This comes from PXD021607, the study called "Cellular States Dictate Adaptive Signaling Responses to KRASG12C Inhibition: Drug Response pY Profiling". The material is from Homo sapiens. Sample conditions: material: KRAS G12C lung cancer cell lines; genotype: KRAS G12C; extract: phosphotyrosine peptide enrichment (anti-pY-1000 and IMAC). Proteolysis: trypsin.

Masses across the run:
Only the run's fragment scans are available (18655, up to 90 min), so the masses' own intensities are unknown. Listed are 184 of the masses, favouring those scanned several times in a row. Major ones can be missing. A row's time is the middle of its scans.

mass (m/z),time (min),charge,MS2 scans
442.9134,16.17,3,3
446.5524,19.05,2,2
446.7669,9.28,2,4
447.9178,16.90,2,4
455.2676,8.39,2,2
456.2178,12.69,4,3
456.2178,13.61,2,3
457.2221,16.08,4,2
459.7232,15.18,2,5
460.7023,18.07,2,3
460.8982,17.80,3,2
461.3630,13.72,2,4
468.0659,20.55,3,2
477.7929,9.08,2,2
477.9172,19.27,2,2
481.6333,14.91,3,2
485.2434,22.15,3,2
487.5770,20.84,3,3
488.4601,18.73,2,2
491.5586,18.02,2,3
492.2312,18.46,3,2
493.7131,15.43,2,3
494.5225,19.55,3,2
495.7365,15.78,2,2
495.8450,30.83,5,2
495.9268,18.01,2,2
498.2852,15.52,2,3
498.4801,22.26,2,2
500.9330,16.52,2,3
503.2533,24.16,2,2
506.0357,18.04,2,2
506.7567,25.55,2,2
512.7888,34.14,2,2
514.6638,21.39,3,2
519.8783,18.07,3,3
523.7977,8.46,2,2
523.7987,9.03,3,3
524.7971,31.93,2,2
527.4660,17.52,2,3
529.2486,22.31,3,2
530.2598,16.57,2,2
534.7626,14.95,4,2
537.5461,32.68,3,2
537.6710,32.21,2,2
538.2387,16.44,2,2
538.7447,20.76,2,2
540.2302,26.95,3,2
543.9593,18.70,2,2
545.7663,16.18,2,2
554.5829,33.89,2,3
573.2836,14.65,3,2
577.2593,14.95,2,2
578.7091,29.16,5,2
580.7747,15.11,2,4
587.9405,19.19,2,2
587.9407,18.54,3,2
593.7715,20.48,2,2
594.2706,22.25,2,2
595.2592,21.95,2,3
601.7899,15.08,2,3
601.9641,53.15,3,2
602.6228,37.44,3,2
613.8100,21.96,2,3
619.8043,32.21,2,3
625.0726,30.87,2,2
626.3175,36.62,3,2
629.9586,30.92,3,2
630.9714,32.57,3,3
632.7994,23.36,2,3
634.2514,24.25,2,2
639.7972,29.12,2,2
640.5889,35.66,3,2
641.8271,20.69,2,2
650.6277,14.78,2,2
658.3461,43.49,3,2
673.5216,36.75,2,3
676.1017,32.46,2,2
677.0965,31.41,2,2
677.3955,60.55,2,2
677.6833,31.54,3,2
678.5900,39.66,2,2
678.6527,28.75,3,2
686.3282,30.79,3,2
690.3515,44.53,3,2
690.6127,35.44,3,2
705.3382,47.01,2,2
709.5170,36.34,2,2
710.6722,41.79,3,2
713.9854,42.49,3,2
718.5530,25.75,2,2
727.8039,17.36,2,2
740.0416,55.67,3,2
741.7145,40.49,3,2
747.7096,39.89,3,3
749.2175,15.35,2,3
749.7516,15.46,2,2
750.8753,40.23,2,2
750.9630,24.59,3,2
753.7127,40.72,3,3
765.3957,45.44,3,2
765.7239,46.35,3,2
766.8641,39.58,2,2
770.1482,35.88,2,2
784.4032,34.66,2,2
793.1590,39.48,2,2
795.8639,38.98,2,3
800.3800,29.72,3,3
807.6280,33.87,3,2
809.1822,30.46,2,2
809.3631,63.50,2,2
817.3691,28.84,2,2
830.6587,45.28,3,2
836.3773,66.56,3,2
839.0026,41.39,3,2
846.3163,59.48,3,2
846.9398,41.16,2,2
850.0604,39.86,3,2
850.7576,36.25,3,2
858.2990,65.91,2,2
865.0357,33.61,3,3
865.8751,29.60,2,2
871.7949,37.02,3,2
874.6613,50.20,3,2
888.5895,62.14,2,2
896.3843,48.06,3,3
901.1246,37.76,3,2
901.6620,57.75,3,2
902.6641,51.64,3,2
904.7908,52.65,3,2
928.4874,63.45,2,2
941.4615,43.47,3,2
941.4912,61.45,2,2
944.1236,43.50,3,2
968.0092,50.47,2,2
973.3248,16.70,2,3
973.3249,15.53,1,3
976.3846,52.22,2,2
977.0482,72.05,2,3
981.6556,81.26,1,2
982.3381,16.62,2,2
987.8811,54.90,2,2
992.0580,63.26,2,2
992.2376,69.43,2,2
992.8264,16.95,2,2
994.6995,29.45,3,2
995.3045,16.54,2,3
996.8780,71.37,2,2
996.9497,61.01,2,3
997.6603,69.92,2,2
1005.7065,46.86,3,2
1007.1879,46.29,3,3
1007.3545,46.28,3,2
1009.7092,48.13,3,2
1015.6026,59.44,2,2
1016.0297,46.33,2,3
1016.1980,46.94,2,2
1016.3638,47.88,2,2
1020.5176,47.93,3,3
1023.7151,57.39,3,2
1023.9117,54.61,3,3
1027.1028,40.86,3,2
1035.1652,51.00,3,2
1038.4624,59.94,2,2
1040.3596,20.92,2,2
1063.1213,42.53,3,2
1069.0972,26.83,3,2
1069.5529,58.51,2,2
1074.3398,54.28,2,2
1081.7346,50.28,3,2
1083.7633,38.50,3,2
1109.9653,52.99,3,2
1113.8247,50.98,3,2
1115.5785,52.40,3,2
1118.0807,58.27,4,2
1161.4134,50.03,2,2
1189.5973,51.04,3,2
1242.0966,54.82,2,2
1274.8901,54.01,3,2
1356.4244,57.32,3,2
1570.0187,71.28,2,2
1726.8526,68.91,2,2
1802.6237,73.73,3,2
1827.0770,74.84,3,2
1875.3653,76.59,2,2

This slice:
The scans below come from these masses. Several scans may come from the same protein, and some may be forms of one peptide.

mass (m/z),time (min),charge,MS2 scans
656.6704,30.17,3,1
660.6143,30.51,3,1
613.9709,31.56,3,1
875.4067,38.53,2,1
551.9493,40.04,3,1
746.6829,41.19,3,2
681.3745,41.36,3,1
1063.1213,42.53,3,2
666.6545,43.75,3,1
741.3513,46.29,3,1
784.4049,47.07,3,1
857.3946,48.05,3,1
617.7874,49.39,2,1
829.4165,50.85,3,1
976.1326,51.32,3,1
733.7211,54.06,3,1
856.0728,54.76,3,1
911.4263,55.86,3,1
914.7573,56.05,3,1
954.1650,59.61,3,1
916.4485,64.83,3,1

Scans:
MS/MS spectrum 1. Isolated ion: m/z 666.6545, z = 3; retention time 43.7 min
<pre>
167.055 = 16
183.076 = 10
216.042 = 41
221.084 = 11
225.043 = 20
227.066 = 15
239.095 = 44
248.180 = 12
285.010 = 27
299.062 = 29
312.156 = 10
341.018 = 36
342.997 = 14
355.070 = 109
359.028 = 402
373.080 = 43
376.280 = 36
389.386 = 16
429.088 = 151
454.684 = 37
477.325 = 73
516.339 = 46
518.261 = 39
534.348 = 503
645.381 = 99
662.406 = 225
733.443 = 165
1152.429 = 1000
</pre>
Annotation: 376.280 y1 +K(tmt), 477.325 y2 +T, 534.348 y3 +G, 662.406 y4 +Q, 733.443 y5 +A, 518.261 b2 +(tmt)-QC(cam), 1152.429 b6, 516.339 y3-H2O, 645.381 y4-NH3, 355.070 int(Y(ph)E-H2O), 373.080 int(Y(ph)E), 216.042 imm Y(ph)
Candidates, best first: {"(tmt)-QC(cam)FY(ph)EDIAQGTK(tmt)": 0.99}

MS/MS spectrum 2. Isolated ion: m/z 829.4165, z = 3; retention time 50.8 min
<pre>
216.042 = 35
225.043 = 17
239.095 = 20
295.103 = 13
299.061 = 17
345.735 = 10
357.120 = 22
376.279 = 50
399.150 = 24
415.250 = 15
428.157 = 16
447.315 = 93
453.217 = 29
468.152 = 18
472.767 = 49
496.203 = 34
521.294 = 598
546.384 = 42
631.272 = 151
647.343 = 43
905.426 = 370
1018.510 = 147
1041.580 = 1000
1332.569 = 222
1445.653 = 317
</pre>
Annotation: 376.279 y1 +K(tmt), 447.315 y2 +A, 546.384 y3 +V, 472.767 y7^2, 1041.580 y8 +P, 521.294 y8^2, 647.343 b4, 905.426 b6 +EE, 1018.510 b7 +L, 1332.569 b9 +Y(ph)A, 1445.653 b10 +I, 357.120 int(LY(ph)), 399.150 int(PDAD), 428.157 int(LY(ph)A), 496.203 int(PPDAD), 216.042 imm Y(ph)
Candidates, best first: {"(tmt)-AC(cam)SVEELY(ph)AIPPDADVAK(tmt)": 0.99}

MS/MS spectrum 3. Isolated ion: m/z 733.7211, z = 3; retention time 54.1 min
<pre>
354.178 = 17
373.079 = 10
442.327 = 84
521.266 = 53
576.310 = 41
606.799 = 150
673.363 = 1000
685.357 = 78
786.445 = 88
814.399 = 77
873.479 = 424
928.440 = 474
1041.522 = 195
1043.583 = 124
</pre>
Annotation: -
Candidates, best first: no reliable match

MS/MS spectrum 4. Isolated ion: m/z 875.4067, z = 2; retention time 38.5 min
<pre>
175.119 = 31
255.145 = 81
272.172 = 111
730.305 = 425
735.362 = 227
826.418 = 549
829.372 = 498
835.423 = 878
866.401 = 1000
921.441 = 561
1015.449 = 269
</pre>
Annotation: 175.119 y1 +R, 272.172 y2 +P, 735.362 y7, 921.441 y8 +W, 730.305 b3 +(tmt)-Y(ph)QE, 829.372 b4 +V, 1015.449 b5 +W, 255.145 y2-NH3, 826.418 prec-H3PO4^2, 866.401 prec-H2O^2
Candidates, best first: {"(tmt)-Y(ph)QEVWTSSTSPR": 0.90}

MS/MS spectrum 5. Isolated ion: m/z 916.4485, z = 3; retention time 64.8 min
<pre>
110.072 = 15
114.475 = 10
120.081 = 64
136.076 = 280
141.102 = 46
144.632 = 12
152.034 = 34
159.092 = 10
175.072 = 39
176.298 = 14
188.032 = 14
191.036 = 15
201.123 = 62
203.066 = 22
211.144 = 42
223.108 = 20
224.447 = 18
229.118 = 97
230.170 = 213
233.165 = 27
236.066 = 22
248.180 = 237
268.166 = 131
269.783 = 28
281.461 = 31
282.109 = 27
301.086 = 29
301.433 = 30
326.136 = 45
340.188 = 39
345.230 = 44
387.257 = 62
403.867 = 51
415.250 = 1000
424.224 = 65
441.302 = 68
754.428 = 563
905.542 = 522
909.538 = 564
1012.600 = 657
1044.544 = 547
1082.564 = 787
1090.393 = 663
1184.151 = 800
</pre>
Annotation: -
Candidates, best first: not identified

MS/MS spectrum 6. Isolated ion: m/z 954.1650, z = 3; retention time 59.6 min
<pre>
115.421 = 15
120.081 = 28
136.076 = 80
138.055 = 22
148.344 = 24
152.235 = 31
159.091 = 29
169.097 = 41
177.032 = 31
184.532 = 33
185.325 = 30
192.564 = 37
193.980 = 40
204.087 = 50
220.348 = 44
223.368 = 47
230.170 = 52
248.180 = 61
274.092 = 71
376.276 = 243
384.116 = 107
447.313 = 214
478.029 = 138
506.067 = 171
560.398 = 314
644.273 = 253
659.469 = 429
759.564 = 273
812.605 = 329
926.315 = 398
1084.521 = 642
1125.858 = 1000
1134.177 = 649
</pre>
Annotation: 376.276 y1 +K(tmt), 447.313 y2 +A, 560.398 y3 +I, 659.469 y4 +V, 1084.521 b7, 136.076 imm Y, 230.170 whole tag
Candidates, best first: {"(tmt)-TTPY(ph)QIAC(cam)GISQGLADNTVIAK(tmt) picked at isotope +1": 0.60, "something else": 0.40}

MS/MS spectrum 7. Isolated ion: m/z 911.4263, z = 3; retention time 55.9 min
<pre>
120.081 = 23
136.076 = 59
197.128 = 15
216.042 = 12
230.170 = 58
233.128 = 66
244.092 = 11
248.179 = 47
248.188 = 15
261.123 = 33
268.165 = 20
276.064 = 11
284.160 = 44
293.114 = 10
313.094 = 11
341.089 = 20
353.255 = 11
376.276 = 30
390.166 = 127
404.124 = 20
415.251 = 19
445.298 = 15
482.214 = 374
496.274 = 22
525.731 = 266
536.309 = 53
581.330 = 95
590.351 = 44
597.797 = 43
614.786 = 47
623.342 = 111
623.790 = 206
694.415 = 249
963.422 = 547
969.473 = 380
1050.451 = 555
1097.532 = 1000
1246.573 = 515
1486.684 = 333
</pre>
Annotation: 376.276 y1 +K(tmt), 536.309 y2 +C(cam), 623.342 y3 +S, 963.422 y5 +PY(ph), 482.214 y5^2, 1050.451 y6 +S, 525.731 y6^2, 1246.573 y8 +PV, 623.790 y8^2, 581.330 b3 +(tmt)-GFF, 694.415 b4 +I, 969.473 b6 +C(cam)D, 1097.532 b7 +Q, 1486.684 b10 +PYE, 614.786 y8-H2O^2, 197.128 int(PV), 233.128 int(PY-CO), 244.092 int(DQ), 261.123 int(PY), 276.064 int(C(cam)D), 284.160 int(PVS), 293.114 int(YE), 313.094 int(PY(ph)-CO), 341.089 int(PY(ph)), 390.166 int(PYE), 404.124 int(C(cam)DQ), 120.081 imm F, 136.076 imm Y, 216.042 imm Y(ph), 230.170 whole tag
Candidates, best first: {"(tmt)-GFFIC(cam)DQPYEPVSPY(ph)SC(cam)K(tmt)": 0.99}

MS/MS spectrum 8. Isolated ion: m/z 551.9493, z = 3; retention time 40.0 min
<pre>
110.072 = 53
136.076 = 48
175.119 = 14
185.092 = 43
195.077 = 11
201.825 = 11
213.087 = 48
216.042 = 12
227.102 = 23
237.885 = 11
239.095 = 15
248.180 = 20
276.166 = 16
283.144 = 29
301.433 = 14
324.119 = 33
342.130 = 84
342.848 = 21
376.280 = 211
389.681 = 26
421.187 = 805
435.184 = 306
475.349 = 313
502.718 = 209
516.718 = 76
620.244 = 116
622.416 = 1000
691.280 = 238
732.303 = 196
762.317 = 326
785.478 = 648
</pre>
Annotation: 376.280 y1 +K(tmt), 475.349 y2 +V, 622.416 y3 +F, 785.478 y4 +Y, 732.303 b3 +(tmt)-VY(ph)C(cam), 435.184 b4^2 +H, 516.718 b5^2 +Y, 110.072 imm H, 136.076 imm Y, 216.042 imm Y(ph)
Candidates, best first: {"(tmt)-VY(ph)C(cam)HYFVK(tmt)": 0.98}

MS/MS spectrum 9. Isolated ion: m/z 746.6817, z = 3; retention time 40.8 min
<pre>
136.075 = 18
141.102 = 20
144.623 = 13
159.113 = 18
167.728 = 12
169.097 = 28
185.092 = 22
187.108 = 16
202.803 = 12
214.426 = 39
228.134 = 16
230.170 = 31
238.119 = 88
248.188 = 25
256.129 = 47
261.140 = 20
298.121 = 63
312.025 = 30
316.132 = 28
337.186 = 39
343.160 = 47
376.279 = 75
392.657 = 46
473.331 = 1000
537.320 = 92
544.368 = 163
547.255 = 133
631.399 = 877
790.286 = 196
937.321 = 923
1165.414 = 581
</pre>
Annotation: 376.279 y1 +K(tmt), 473.331 y2 +P, 544.368 y3 +A, 631.399 y4 +S, 547.255 b3 +(tmt)-SDD, 790.286 b4 +Y(ph), 937.321 b5 +M(ox), 1165.414 b7 +PM, 141.102 int(PA-CO), 159.113 int(SV-CO), 169.097 int(PA), 185.092 int(SP), 187.108 int(SV), 238.119 int(SPA-H2O), 256.129 int(SPA), 298.121 int(PMS-H2O), 316.132 int(PMS), 343.160 int(SPAS), 136.075 imm Y, 230.170 whole tag
Candidates, best first: {"(tmt)-SDDY(ph)M(ox)PMSPASVSAPK(tmt) picked at isotope +1": 0.95}

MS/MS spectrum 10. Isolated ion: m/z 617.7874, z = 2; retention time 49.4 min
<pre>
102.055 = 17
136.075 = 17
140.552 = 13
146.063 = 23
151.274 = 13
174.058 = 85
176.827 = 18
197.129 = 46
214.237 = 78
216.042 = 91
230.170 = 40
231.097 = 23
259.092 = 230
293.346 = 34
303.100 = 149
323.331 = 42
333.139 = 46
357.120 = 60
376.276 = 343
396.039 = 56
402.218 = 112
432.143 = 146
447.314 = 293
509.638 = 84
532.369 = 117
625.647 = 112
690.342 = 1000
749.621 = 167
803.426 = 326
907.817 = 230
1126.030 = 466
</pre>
Annotation: 376.276 y1 +K(tmt), 447.314 y2 +A, 690.342 y3 +Y(ph), 803.426 y4 +I, 402.218 y4^2, 174.058 b1 +(ac)-M, 303.100 b2 +E, 432.143 b3 +E, 146.063 a1, 231.097 int(EE-CO), 259.092 int(EE), 357.120 int(IY(ph)), 102.055 imm E, 136.075 imm Y, 216.042 imm Y(ph), 230.170 whole tag
Candidates, best first: {"(ac)-MEEIY(ph)AK(tmt)": 0.99}

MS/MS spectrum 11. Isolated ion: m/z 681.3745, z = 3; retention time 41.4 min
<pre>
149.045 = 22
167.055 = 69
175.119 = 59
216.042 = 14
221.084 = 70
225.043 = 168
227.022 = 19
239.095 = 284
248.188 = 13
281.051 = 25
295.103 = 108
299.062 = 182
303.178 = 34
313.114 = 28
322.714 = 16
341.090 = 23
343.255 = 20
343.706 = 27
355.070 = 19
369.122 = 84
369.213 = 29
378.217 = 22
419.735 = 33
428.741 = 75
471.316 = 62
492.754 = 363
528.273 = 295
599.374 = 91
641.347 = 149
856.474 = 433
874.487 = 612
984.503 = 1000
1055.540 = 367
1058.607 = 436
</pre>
Annotation: 175.119 y1 +R, 322.714 y5^2, 984.503 y7 +PY(ph), 492.754 y7^2, 1055.540 y8 +A, 528.273 y8^2, 343.255 b1 +(tmt)-L, 471.316 b2 +Q, 599.374 b3 +Q, 874.487 b6 +SST, 1058.607 b8 +IA, 856.474 b6-H2O, 341.090 int(PY(ph)), 216.042 imm Y(ph)
Candidates, best first: {"(tmt)-LQQSSTIAPY(ph)VTLRR": 0.99}

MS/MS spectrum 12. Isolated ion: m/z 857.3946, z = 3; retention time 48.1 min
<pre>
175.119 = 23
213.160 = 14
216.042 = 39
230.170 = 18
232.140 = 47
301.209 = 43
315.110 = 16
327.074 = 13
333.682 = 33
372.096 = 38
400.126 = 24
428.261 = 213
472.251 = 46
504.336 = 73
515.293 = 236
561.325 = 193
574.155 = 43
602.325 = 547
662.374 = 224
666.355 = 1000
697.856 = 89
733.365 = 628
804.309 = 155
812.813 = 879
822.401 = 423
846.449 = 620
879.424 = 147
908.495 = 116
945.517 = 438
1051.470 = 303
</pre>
Annotation: 175.119 y1 +R, 232.140 y2 +G, 428.261 y4 +PV, 515.293 y5 +S, 602.325 y6 +S, 733.365 y7 +M, 846.449 y8 +L, 945.517 y9 +V, 301.209 b1 +(tmt)-A, 561.325 b3 +PY, 662.374 b4 +T, 822.401 b5 +C(cam), 879.424 b6 +G, 1051.470 b8 +GD, 213.160 int(VL), 372.096 int(QY(ph)), 574.155 int(SDQY(ph)), 216.042 imm Y(ph), 230.170 whole tag
Candidates, best first: {"(tmt)-APYTC(cam)GGDSDQY(ph)VLMSSPVGR picked at isotope +1": 0.75, "(tmt)-APYTC(cam)GGDS(ph)DQYVLMSSPVGR picked at isotope +1": 0.15}

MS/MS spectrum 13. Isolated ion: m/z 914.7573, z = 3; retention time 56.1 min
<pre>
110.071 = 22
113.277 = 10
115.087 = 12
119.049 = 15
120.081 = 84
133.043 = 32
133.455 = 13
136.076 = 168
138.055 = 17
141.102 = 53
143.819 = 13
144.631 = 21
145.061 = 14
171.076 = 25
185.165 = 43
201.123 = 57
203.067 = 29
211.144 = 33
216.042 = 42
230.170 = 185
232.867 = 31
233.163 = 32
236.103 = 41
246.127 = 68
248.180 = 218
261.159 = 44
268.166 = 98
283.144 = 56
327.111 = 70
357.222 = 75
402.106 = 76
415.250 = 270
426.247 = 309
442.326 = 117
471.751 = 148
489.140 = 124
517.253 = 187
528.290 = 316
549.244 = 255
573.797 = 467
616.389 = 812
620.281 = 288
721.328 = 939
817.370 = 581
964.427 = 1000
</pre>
Annotation: 549.244 y4, 620.281 y5 +A, 721.328 y6 +T, 964.427 y8 +GW, 442.326 b2 +(tmt)-LV, 616.389 b4 +SS, 201.123 int(VT), 402.106 int(TY(ph)G), 489.140 int(STY(ph)G), 133.043 imm C(cam), 136.076 imm Y, 216.042 imm Y(ph), 230.170 whole tag
Candidates, best first: {"(tmt)-LVSSPC(cam)C(cam)IVTSTY(ph)GWTANMER picked at isotope +1": 0.40, "(tmt)-LVSSPC(cam)C(cam)IVTS(ph)TYGWTANMER picked at isotope +1": 0.20, "(tmt)-LVSSPC(cam)C(cam)IVT(ph)STYGWTANMER picked at isotope +1": 0.15, "(tmt)-LVSSPC(cam)C(cam)IVTST(ph)YGWTANMER picked at isotope +1": 0.10, "something else": 0.15}

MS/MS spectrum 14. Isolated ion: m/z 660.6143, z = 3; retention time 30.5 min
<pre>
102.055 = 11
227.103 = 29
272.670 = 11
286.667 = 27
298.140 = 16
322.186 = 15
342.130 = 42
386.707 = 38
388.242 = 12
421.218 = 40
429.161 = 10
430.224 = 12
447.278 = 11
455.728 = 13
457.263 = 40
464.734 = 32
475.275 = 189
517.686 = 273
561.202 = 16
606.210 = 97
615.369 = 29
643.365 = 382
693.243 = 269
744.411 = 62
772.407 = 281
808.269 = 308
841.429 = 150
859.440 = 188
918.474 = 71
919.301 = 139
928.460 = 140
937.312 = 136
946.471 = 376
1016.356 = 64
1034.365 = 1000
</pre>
Annotation: 606.210 y4, 693.243 y5 +S, 808.269 y6 +D, 937.312 y7 +E, 1034.365 y8 +P, 517.686 y8^2, 561.202 y9^2 +S, 388.242 b2 +(tmt)-AS, 475.275 b3 +S, 643.365 b5 +PA, 772.407 b6 +E, 859.440 b7 +S, 946.471 b8 +S, 919.301 y7-H2O, 1016.356 y8-H2O, 457.263 b3-H2O, 841.429 b7-H2O, 928.460 b8-H2O, 447.278 a3, 615.369 a5, 744.411 a6, 918.474 a8, 227.103 int(PE), 298.140 int(PAE), 342.130 int(PED), 429.161 int(SPED), 102.055 imm E
Candidates, best first: {"(tmt)-ASSPAESSPEDSGY(ph)MR": 0.99}

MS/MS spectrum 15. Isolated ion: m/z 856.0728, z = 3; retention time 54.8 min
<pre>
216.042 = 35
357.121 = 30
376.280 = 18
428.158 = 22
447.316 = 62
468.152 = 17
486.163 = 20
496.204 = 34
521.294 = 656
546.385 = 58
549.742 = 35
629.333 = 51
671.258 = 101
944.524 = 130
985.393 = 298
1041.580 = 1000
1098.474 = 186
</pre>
Compared with scan 2, this peptide measures about 79.97 Da heavier. Recurring here: that scan's y1, y2, y3, y8 and y8^2. Moved by the same mass: scan 2's b6 to 985.393, b7 to 1098.474.
Annotation: 376.280 y1 +K(tmt), 447.316 y2 +A, 546.385 y3 +V, 944.524 y7, 1041.580 y8 +P, 521.294 y8^2, 985.393 b6, 1098.474 b7 +L, 629.333 b4-H3PO4, 357.121 int(LY(ph)), 428.158 int(LY(ph)A), 468.152 int(ELY(ph)-H2O), 486.163 int(ELY(ph)), 496.204 int(PPDAD), 216.042 imm Y(ph)
Candidates, best first: {"(tmt)-AC(cam)S(ph)VEELY(ph)AIPPDADVAK(tmt)": 0.90}

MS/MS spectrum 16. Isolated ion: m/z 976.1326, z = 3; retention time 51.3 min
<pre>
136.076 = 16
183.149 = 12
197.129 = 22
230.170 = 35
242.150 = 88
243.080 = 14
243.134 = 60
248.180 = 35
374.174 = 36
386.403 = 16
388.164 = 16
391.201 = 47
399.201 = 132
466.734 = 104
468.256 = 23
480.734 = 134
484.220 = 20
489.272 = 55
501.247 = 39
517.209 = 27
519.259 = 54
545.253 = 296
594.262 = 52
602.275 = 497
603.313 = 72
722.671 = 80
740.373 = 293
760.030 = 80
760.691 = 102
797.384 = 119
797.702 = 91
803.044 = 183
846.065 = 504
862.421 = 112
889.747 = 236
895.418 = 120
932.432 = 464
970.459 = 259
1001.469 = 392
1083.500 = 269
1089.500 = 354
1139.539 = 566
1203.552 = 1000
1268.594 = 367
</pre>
Annotation: 391.201 y3 +MQI, 519.259 y4 +Q, 489.272 b2 +(tmt)-MQ, 603.313 b3 +N, 740.373 b4 +H, 399.201 b5^2 +G, 480.734 b6^2 +Y, 1089.500 b7 +E, 545.253 b7^2, 1203.552 b8 +N, 602.275 b8^2, 1001.469 b12^2, 1139.539 b14^2 +YL, 242.150 y2-H2O, 243.134 y2-NH3, 374.174 y3-NH3, 501.247 y4-H2O, 388.164 int(QMQ), 517.209 int(EQMQ), 136.076 imm Y, 230.170 whole tag
Candidates, best first: {"(tmt)-MQNHGYENPTY(ph)K(tmt)YLEQMQI picked at isotope +1": 0.90, "(tmt)-MQNHGYENPTYK(tmt)Y(ph)LEQMQI picked at isotope +1": 0.05}

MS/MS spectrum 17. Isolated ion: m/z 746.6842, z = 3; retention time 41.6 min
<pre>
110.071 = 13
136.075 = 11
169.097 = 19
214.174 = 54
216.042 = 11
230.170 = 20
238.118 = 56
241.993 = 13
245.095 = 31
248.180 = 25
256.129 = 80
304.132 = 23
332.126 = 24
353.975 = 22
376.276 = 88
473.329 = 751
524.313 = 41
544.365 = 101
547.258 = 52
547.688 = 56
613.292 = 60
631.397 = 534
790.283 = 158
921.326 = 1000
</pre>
Annotation: 376.276 y1 +K(tmt), 473.329 y2 +P, 544.365 y3 +A, 631.397 y4 +S, 547.258 b3 +(tmt)-SDD, 790.283 b4 +Y(ph), 921.326 b5 +M, 169.097 int(PA), 238.118 int(SPA-H2O), 245.095 int(PM(ox)), 256.129 int(SPA), 332.126 int(PM(ox)S), 136.075 imm Y, 216.042 imm Y(ph), 230.170 whole tag
Candidates, best first: {"(tmt)-SDDY(ph)MPM(ox)SPASVSAPK(tmt) picked at isotope +1": 0.85, "something else": 0.15}

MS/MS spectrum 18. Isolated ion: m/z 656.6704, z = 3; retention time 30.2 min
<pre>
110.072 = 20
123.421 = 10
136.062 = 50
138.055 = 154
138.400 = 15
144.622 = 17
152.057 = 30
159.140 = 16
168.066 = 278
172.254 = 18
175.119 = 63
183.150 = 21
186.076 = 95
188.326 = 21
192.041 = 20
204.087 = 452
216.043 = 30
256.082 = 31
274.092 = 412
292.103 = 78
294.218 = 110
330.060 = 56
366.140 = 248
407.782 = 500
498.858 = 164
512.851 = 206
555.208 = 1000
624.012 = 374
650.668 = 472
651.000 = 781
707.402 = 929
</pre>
Annotation: 175.119 y1 +R, 555.208 y3 +HY(ph), 294.218 b1^2 +(tmt)-K(tmt), 407.782 b3^2 +IN, 512.851 b5^2 +PI, 707.402 b8^2 +C(cam)ND, 624.012 prec-H3PO4^3, 650.668 prec-H2O^3, 651.000 prec-NH3^3, 110.072 imm H, 216.043 imm Y(ph)
Candidates, best first: {"(tmt)-K(tmt)INPIC(cam)NDHY(ph)R": 0.95}

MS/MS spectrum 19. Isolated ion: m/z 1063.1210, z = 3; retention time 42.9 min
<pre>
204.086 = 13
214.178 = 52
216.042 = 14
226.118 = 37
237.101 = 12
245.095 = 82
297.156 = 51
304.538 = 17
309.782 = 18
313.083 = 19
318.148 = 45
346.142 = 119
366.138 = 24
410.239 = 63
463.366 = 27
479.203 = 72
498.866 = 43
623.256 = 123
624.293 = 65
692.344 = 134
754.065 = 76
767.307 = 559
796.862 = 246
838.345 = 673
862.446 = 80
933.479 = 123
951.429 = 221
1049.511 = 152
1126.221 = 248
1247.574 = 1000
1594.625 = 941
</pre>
Annotation: 479.203 y4, 623.256 y6 +GS, 767.307 y8 +GS, 838.345 y9 +A, 951.429 y10 +L, 1247.574 y14, 624.293 y14^2, 796.862 y17^2 +PM(ox)T, 692.344 b5, 862.446 b7 +LG, 933.479 b8 +A, 1594.625 b13, 226.118 int(PGA), 245.095 int(PM(ox)), 297.156 int(PGAA), 346.142 int(PM(ox)T), 410.239 int(PGAAL), 216.042 imm Y(ph)
Candidates, best first: {"(tmt)-SSSSNLGADDGY(ph)MPM(ox)TPGAALAGSGSGSC(cam)R picked at isotope +1": 0.85, "something else": 0.15}

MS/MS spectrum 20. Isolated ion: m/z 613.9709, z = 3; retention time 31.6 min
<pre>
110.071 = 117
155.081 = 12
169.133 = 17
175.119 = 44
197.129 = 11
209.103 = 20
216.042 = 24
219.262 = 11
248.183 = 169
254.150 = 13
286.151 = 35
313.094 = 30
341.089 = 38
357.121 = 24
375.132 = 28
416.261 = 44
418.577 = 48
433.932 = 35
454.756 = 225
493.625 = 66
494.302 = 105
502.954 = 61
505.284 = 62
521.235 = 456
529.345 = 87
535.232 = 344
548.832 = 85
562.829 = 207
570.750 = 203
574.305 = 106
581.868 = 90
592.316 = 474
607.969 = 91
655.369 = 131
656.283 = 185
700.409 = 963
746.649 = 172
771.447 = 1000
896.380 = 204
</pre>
Annotation: 175.119 y1 +R, 416.261 y3 +LQ, 529.345 y4 +L, 700.409 y6 +GN, 771.447 y7 +A, 454.756 y8^2 +H, 505.284 b3 +(tmt)-STS, 592.316 b4 +S, 535.232 b7^2 +PY(ph)H, 570.750 b8^2 +A, 656.283 b10^2 +GN, 286.151 y2-NH3, 574.305 b4-H2O, 607.969 prec-H2O^3, 209.103 int(HA), 313.094 int(PY(ph)-CO), 341.089 int(PY(ph)), 110.071 imm H, 216.042 imm Y(ph)
Candidates, best first: {"(tmt)-STSSPY(ph)HAGNLLQR": 0.98}

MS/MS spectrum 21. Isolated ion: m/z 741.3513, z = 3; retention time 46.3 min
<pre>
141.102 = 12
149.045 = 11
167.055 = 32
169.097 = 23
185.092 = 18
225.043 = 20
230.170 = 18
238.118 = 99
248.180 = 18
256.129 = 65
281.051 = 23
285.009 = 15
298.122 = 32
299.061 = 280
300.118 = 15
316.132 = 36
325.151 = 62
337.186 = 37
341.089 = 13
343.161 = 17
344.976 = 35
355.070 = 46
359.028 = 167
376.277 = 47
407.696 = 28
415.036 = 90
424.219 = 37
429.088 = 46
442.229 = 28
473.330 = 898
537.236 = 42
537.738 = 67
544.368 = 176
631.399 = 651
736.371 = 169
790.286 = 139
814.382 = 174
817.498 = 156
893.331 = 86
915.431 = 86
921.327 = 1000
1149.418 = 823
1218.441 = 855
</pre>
Annotation: 376.277 y1 +K(tmt), 473.330 y2 +P, 544.368 y3 +A, 631.399 y4 +S, 817.498 y6 +SV, 790.286 b4, 921.327 b5 +M, 1149.418 b7 +PM, 1218.441 b8-H2O, 893.331 a5, 141.102 int(PA-CO), 169.097 int(PA), 185.092 int(SP), 238.118 int(SPA-H2O), 256.129 int(SPA), 298.122 int(PMS-H2O), 316.132 int(PMS), 343.161 int(SPAS), 442.229 int(PASVS), 230.170 whole tag
Candidates, best first: {"(tmt)-SDDY(ph)MPMSPASVSAPK(tmt) picked at isotope +1": 0.95}

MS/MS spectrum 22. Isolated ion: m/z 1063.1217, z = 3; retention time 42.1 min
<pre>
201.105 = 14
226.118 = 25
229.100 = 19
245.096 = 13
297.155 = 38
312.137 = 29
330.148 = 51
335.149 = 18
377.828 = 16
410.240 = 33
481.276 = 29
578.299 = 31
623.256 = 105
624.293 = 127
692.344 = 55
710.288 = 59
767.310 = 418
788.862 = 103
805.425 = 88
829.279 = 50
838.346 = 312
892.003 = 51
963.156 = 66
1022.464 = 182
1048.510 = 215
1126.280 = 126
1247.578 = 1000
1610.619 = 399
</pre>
Annotation: 335.149 y2 +C(cam)R, 623.256 y6, 710.288 y7 +S, 767.310 y8 +G, 838.346 y9 +A, 1022.464 y11 +AL, 1247.578 y14 +PGA, 624.293 y14^2, 788.862 y17^2 +PMT, 578.299 b4, 692.344 b5 +N, 805.425 b6 +L, 1048.510 b9 +GAD, 1610.619 b13, 201.105 int(PM-CO), 226.118 int(PGA), 229.100 int(PM), 245.096 int(M(ox)P), 297.155 int(PGAA), 312.137 int(PMT-H2O), 330.148 int(PMT), 410.240 int(PGAAL), 481.276 int(PGAALA)
Candidates, best first: {"(tmt)-SSSSNLGADDGY(ph)M(ox)PMTPGAALAGSGSGSC(cam)R picked at isotope +1": 0.80, "(tmt)-SSSSNLGADDGYM(ox)PMT(ph)PGAALAGSGSGSC(cam)R picked at isotope +1": 0.10, "something else": 0.10}

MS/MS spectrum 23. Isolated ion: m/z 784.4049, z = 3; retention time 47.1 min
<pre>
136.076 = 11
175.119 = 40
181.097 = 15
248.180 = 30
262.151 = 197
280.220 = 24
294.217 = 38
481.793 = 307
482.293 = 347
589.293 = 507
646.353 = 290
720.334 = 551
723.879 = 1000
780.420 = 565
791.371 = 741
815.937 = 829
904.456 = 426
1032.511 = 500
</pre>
Annotation: 175.119 y1 +R, 262.151 y2 +S, 589.293 y5 +PTE, 720.334 y6 +M, 791.371 y7 +A, 904.456 y8 +I, 1032.511 y9 +Q, 294.217 b1^2 +(tmt)-K(tmt), 481.793 b4^2 +YPD, 723.879 b7^2 +Y(ph)IQ, 780.420 b8^2 +I, 815.937 b9^2 +A, 136.076 imm Y, 482.293 b4^2+i
Candidates, best first: {"(tmt)-K(tmt)YPDY(ph)IQIAMPTESR picked at isotope +1": 0.95}

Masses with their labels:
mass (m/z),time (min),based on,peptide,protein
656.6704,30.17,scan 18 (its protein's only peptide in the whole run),(tmt)-K(tmt)INPIC(cam)NDHY(ph)R,PBK (rests on one peptide)
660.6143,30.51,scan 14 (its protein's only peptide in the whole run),(tmt)-ASSPAESSPEDSGY(ph)MR,IRS2 (rests on one peptide)
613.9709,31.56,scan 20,(tmt)-STSSPY(ph)HAGNLLQR,PEAK1
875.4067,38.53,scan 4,(tmt)-Y(ph)QEVWTSSTSPR,PEAK1
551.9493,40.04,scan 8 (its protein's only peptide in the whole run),(tmt)-VY(ph)C(cam)HYFVK(tmt),MRPL22 (rests on one peptide)
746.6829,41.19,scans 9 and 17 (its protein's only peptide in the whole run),(tmt)-SDDY(ph)M(ox)PMSPASVSAPK(tmt) picked at isotope +1,IRS2 (rests on one peptide)
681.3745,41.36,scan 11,(tmt)-LQQSSTIAPY(ph)VTLRR,PLEKHA7
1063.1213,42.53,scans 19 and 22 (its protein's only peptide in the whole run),(tmt)-SSSSNLGADDGY(ph)MPM(ox)TPGAALAGSGSGSC(cam)R picked at isotope +1,IRS2 (rests on one peptide)
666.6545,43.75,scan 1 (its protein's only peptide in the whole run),(tmt)-QC(cam)FY(ph)EDIAQGTK(tmt),TMED7 (or a close relative) (rests on one peptide)
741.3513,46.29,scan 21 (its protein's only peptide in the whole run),(tmt)-SDDY(ph)MPMSPASVSAPK(tmt) picked at isotope +1,IRS2 (rests on one peptide)
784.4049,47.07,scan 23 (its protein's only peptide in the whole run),(tmt)-K(tmt)YPDY(ph)IQIAMPTESR picked at isotope +1,SGMS2 (rests on one peptide)
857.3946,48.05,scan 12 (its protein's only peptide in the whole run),(tmt)-APYTC(cam)GGDSDQY(ph)VLMSSPVGR picked at isotope +1 (site uncertain),IRS2 (rests on one peptide)
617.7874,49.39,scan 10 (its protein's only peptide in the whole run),(ac)-MEEIY(ph)AK(tmt),NUP43 (rests on one peptide)
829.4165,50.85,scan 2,(tmt)-AC(cam)SVEELY(ph)AIPPDADVAK(tmt),PEAK1
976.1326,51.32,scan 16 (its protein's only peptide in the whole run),(tmt)-MQNHGYENPTY(ph)K(tmt)YLEQMQI picked at isotope +1 (site uncertain),APLP2 (rests on one peptide)
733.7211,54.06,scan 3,no label,-
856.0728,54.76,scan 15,(tmt)-AC(cam)S(ph)VEELY(ph)AIPPDADVAK(tmt),PEAK1
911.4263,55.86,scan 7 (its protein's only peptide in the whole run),(tmt)-GFFIC(cam)DQPYEPVSPY(ph)SC(cam)K(tmt),EPRS1 (rests on one peptide)
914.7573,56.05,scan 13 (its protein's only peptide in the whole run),(tmt)-LVSSPC(cam)C(cam)IVTSTY(ph)GWTANMER picked at isotope +1 (site uncertain),HSP90AB1 (rests on one peptide)
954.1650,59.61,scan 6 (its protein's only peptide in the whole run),(tmt)-TTPY(ph)QIAC(cam)GISQGLADNTVIAK(tmt) picked at isotope +1 (uncertain),"TARS1, if the peptide is right (rests on one peptide)"
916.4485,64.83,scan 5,no label,-

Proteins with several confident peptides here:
- Scans 2, 4, 15 and 20: 3 peptides of Inactive tyrosine-protein kinase PEAK1 (PEAK1, Q9H792). These scans cover residues 531-542, 790-807 and 875-888 of its 1746 residues.
- Scans 9, 12, 14, 17, 19, 21 and 22: 4 peptides of Insulin receptor substrate 2 (IRS2, Q9Y4H2). These scans cover residues 642-687, 729-744 and 812-832 of its 1338 residues.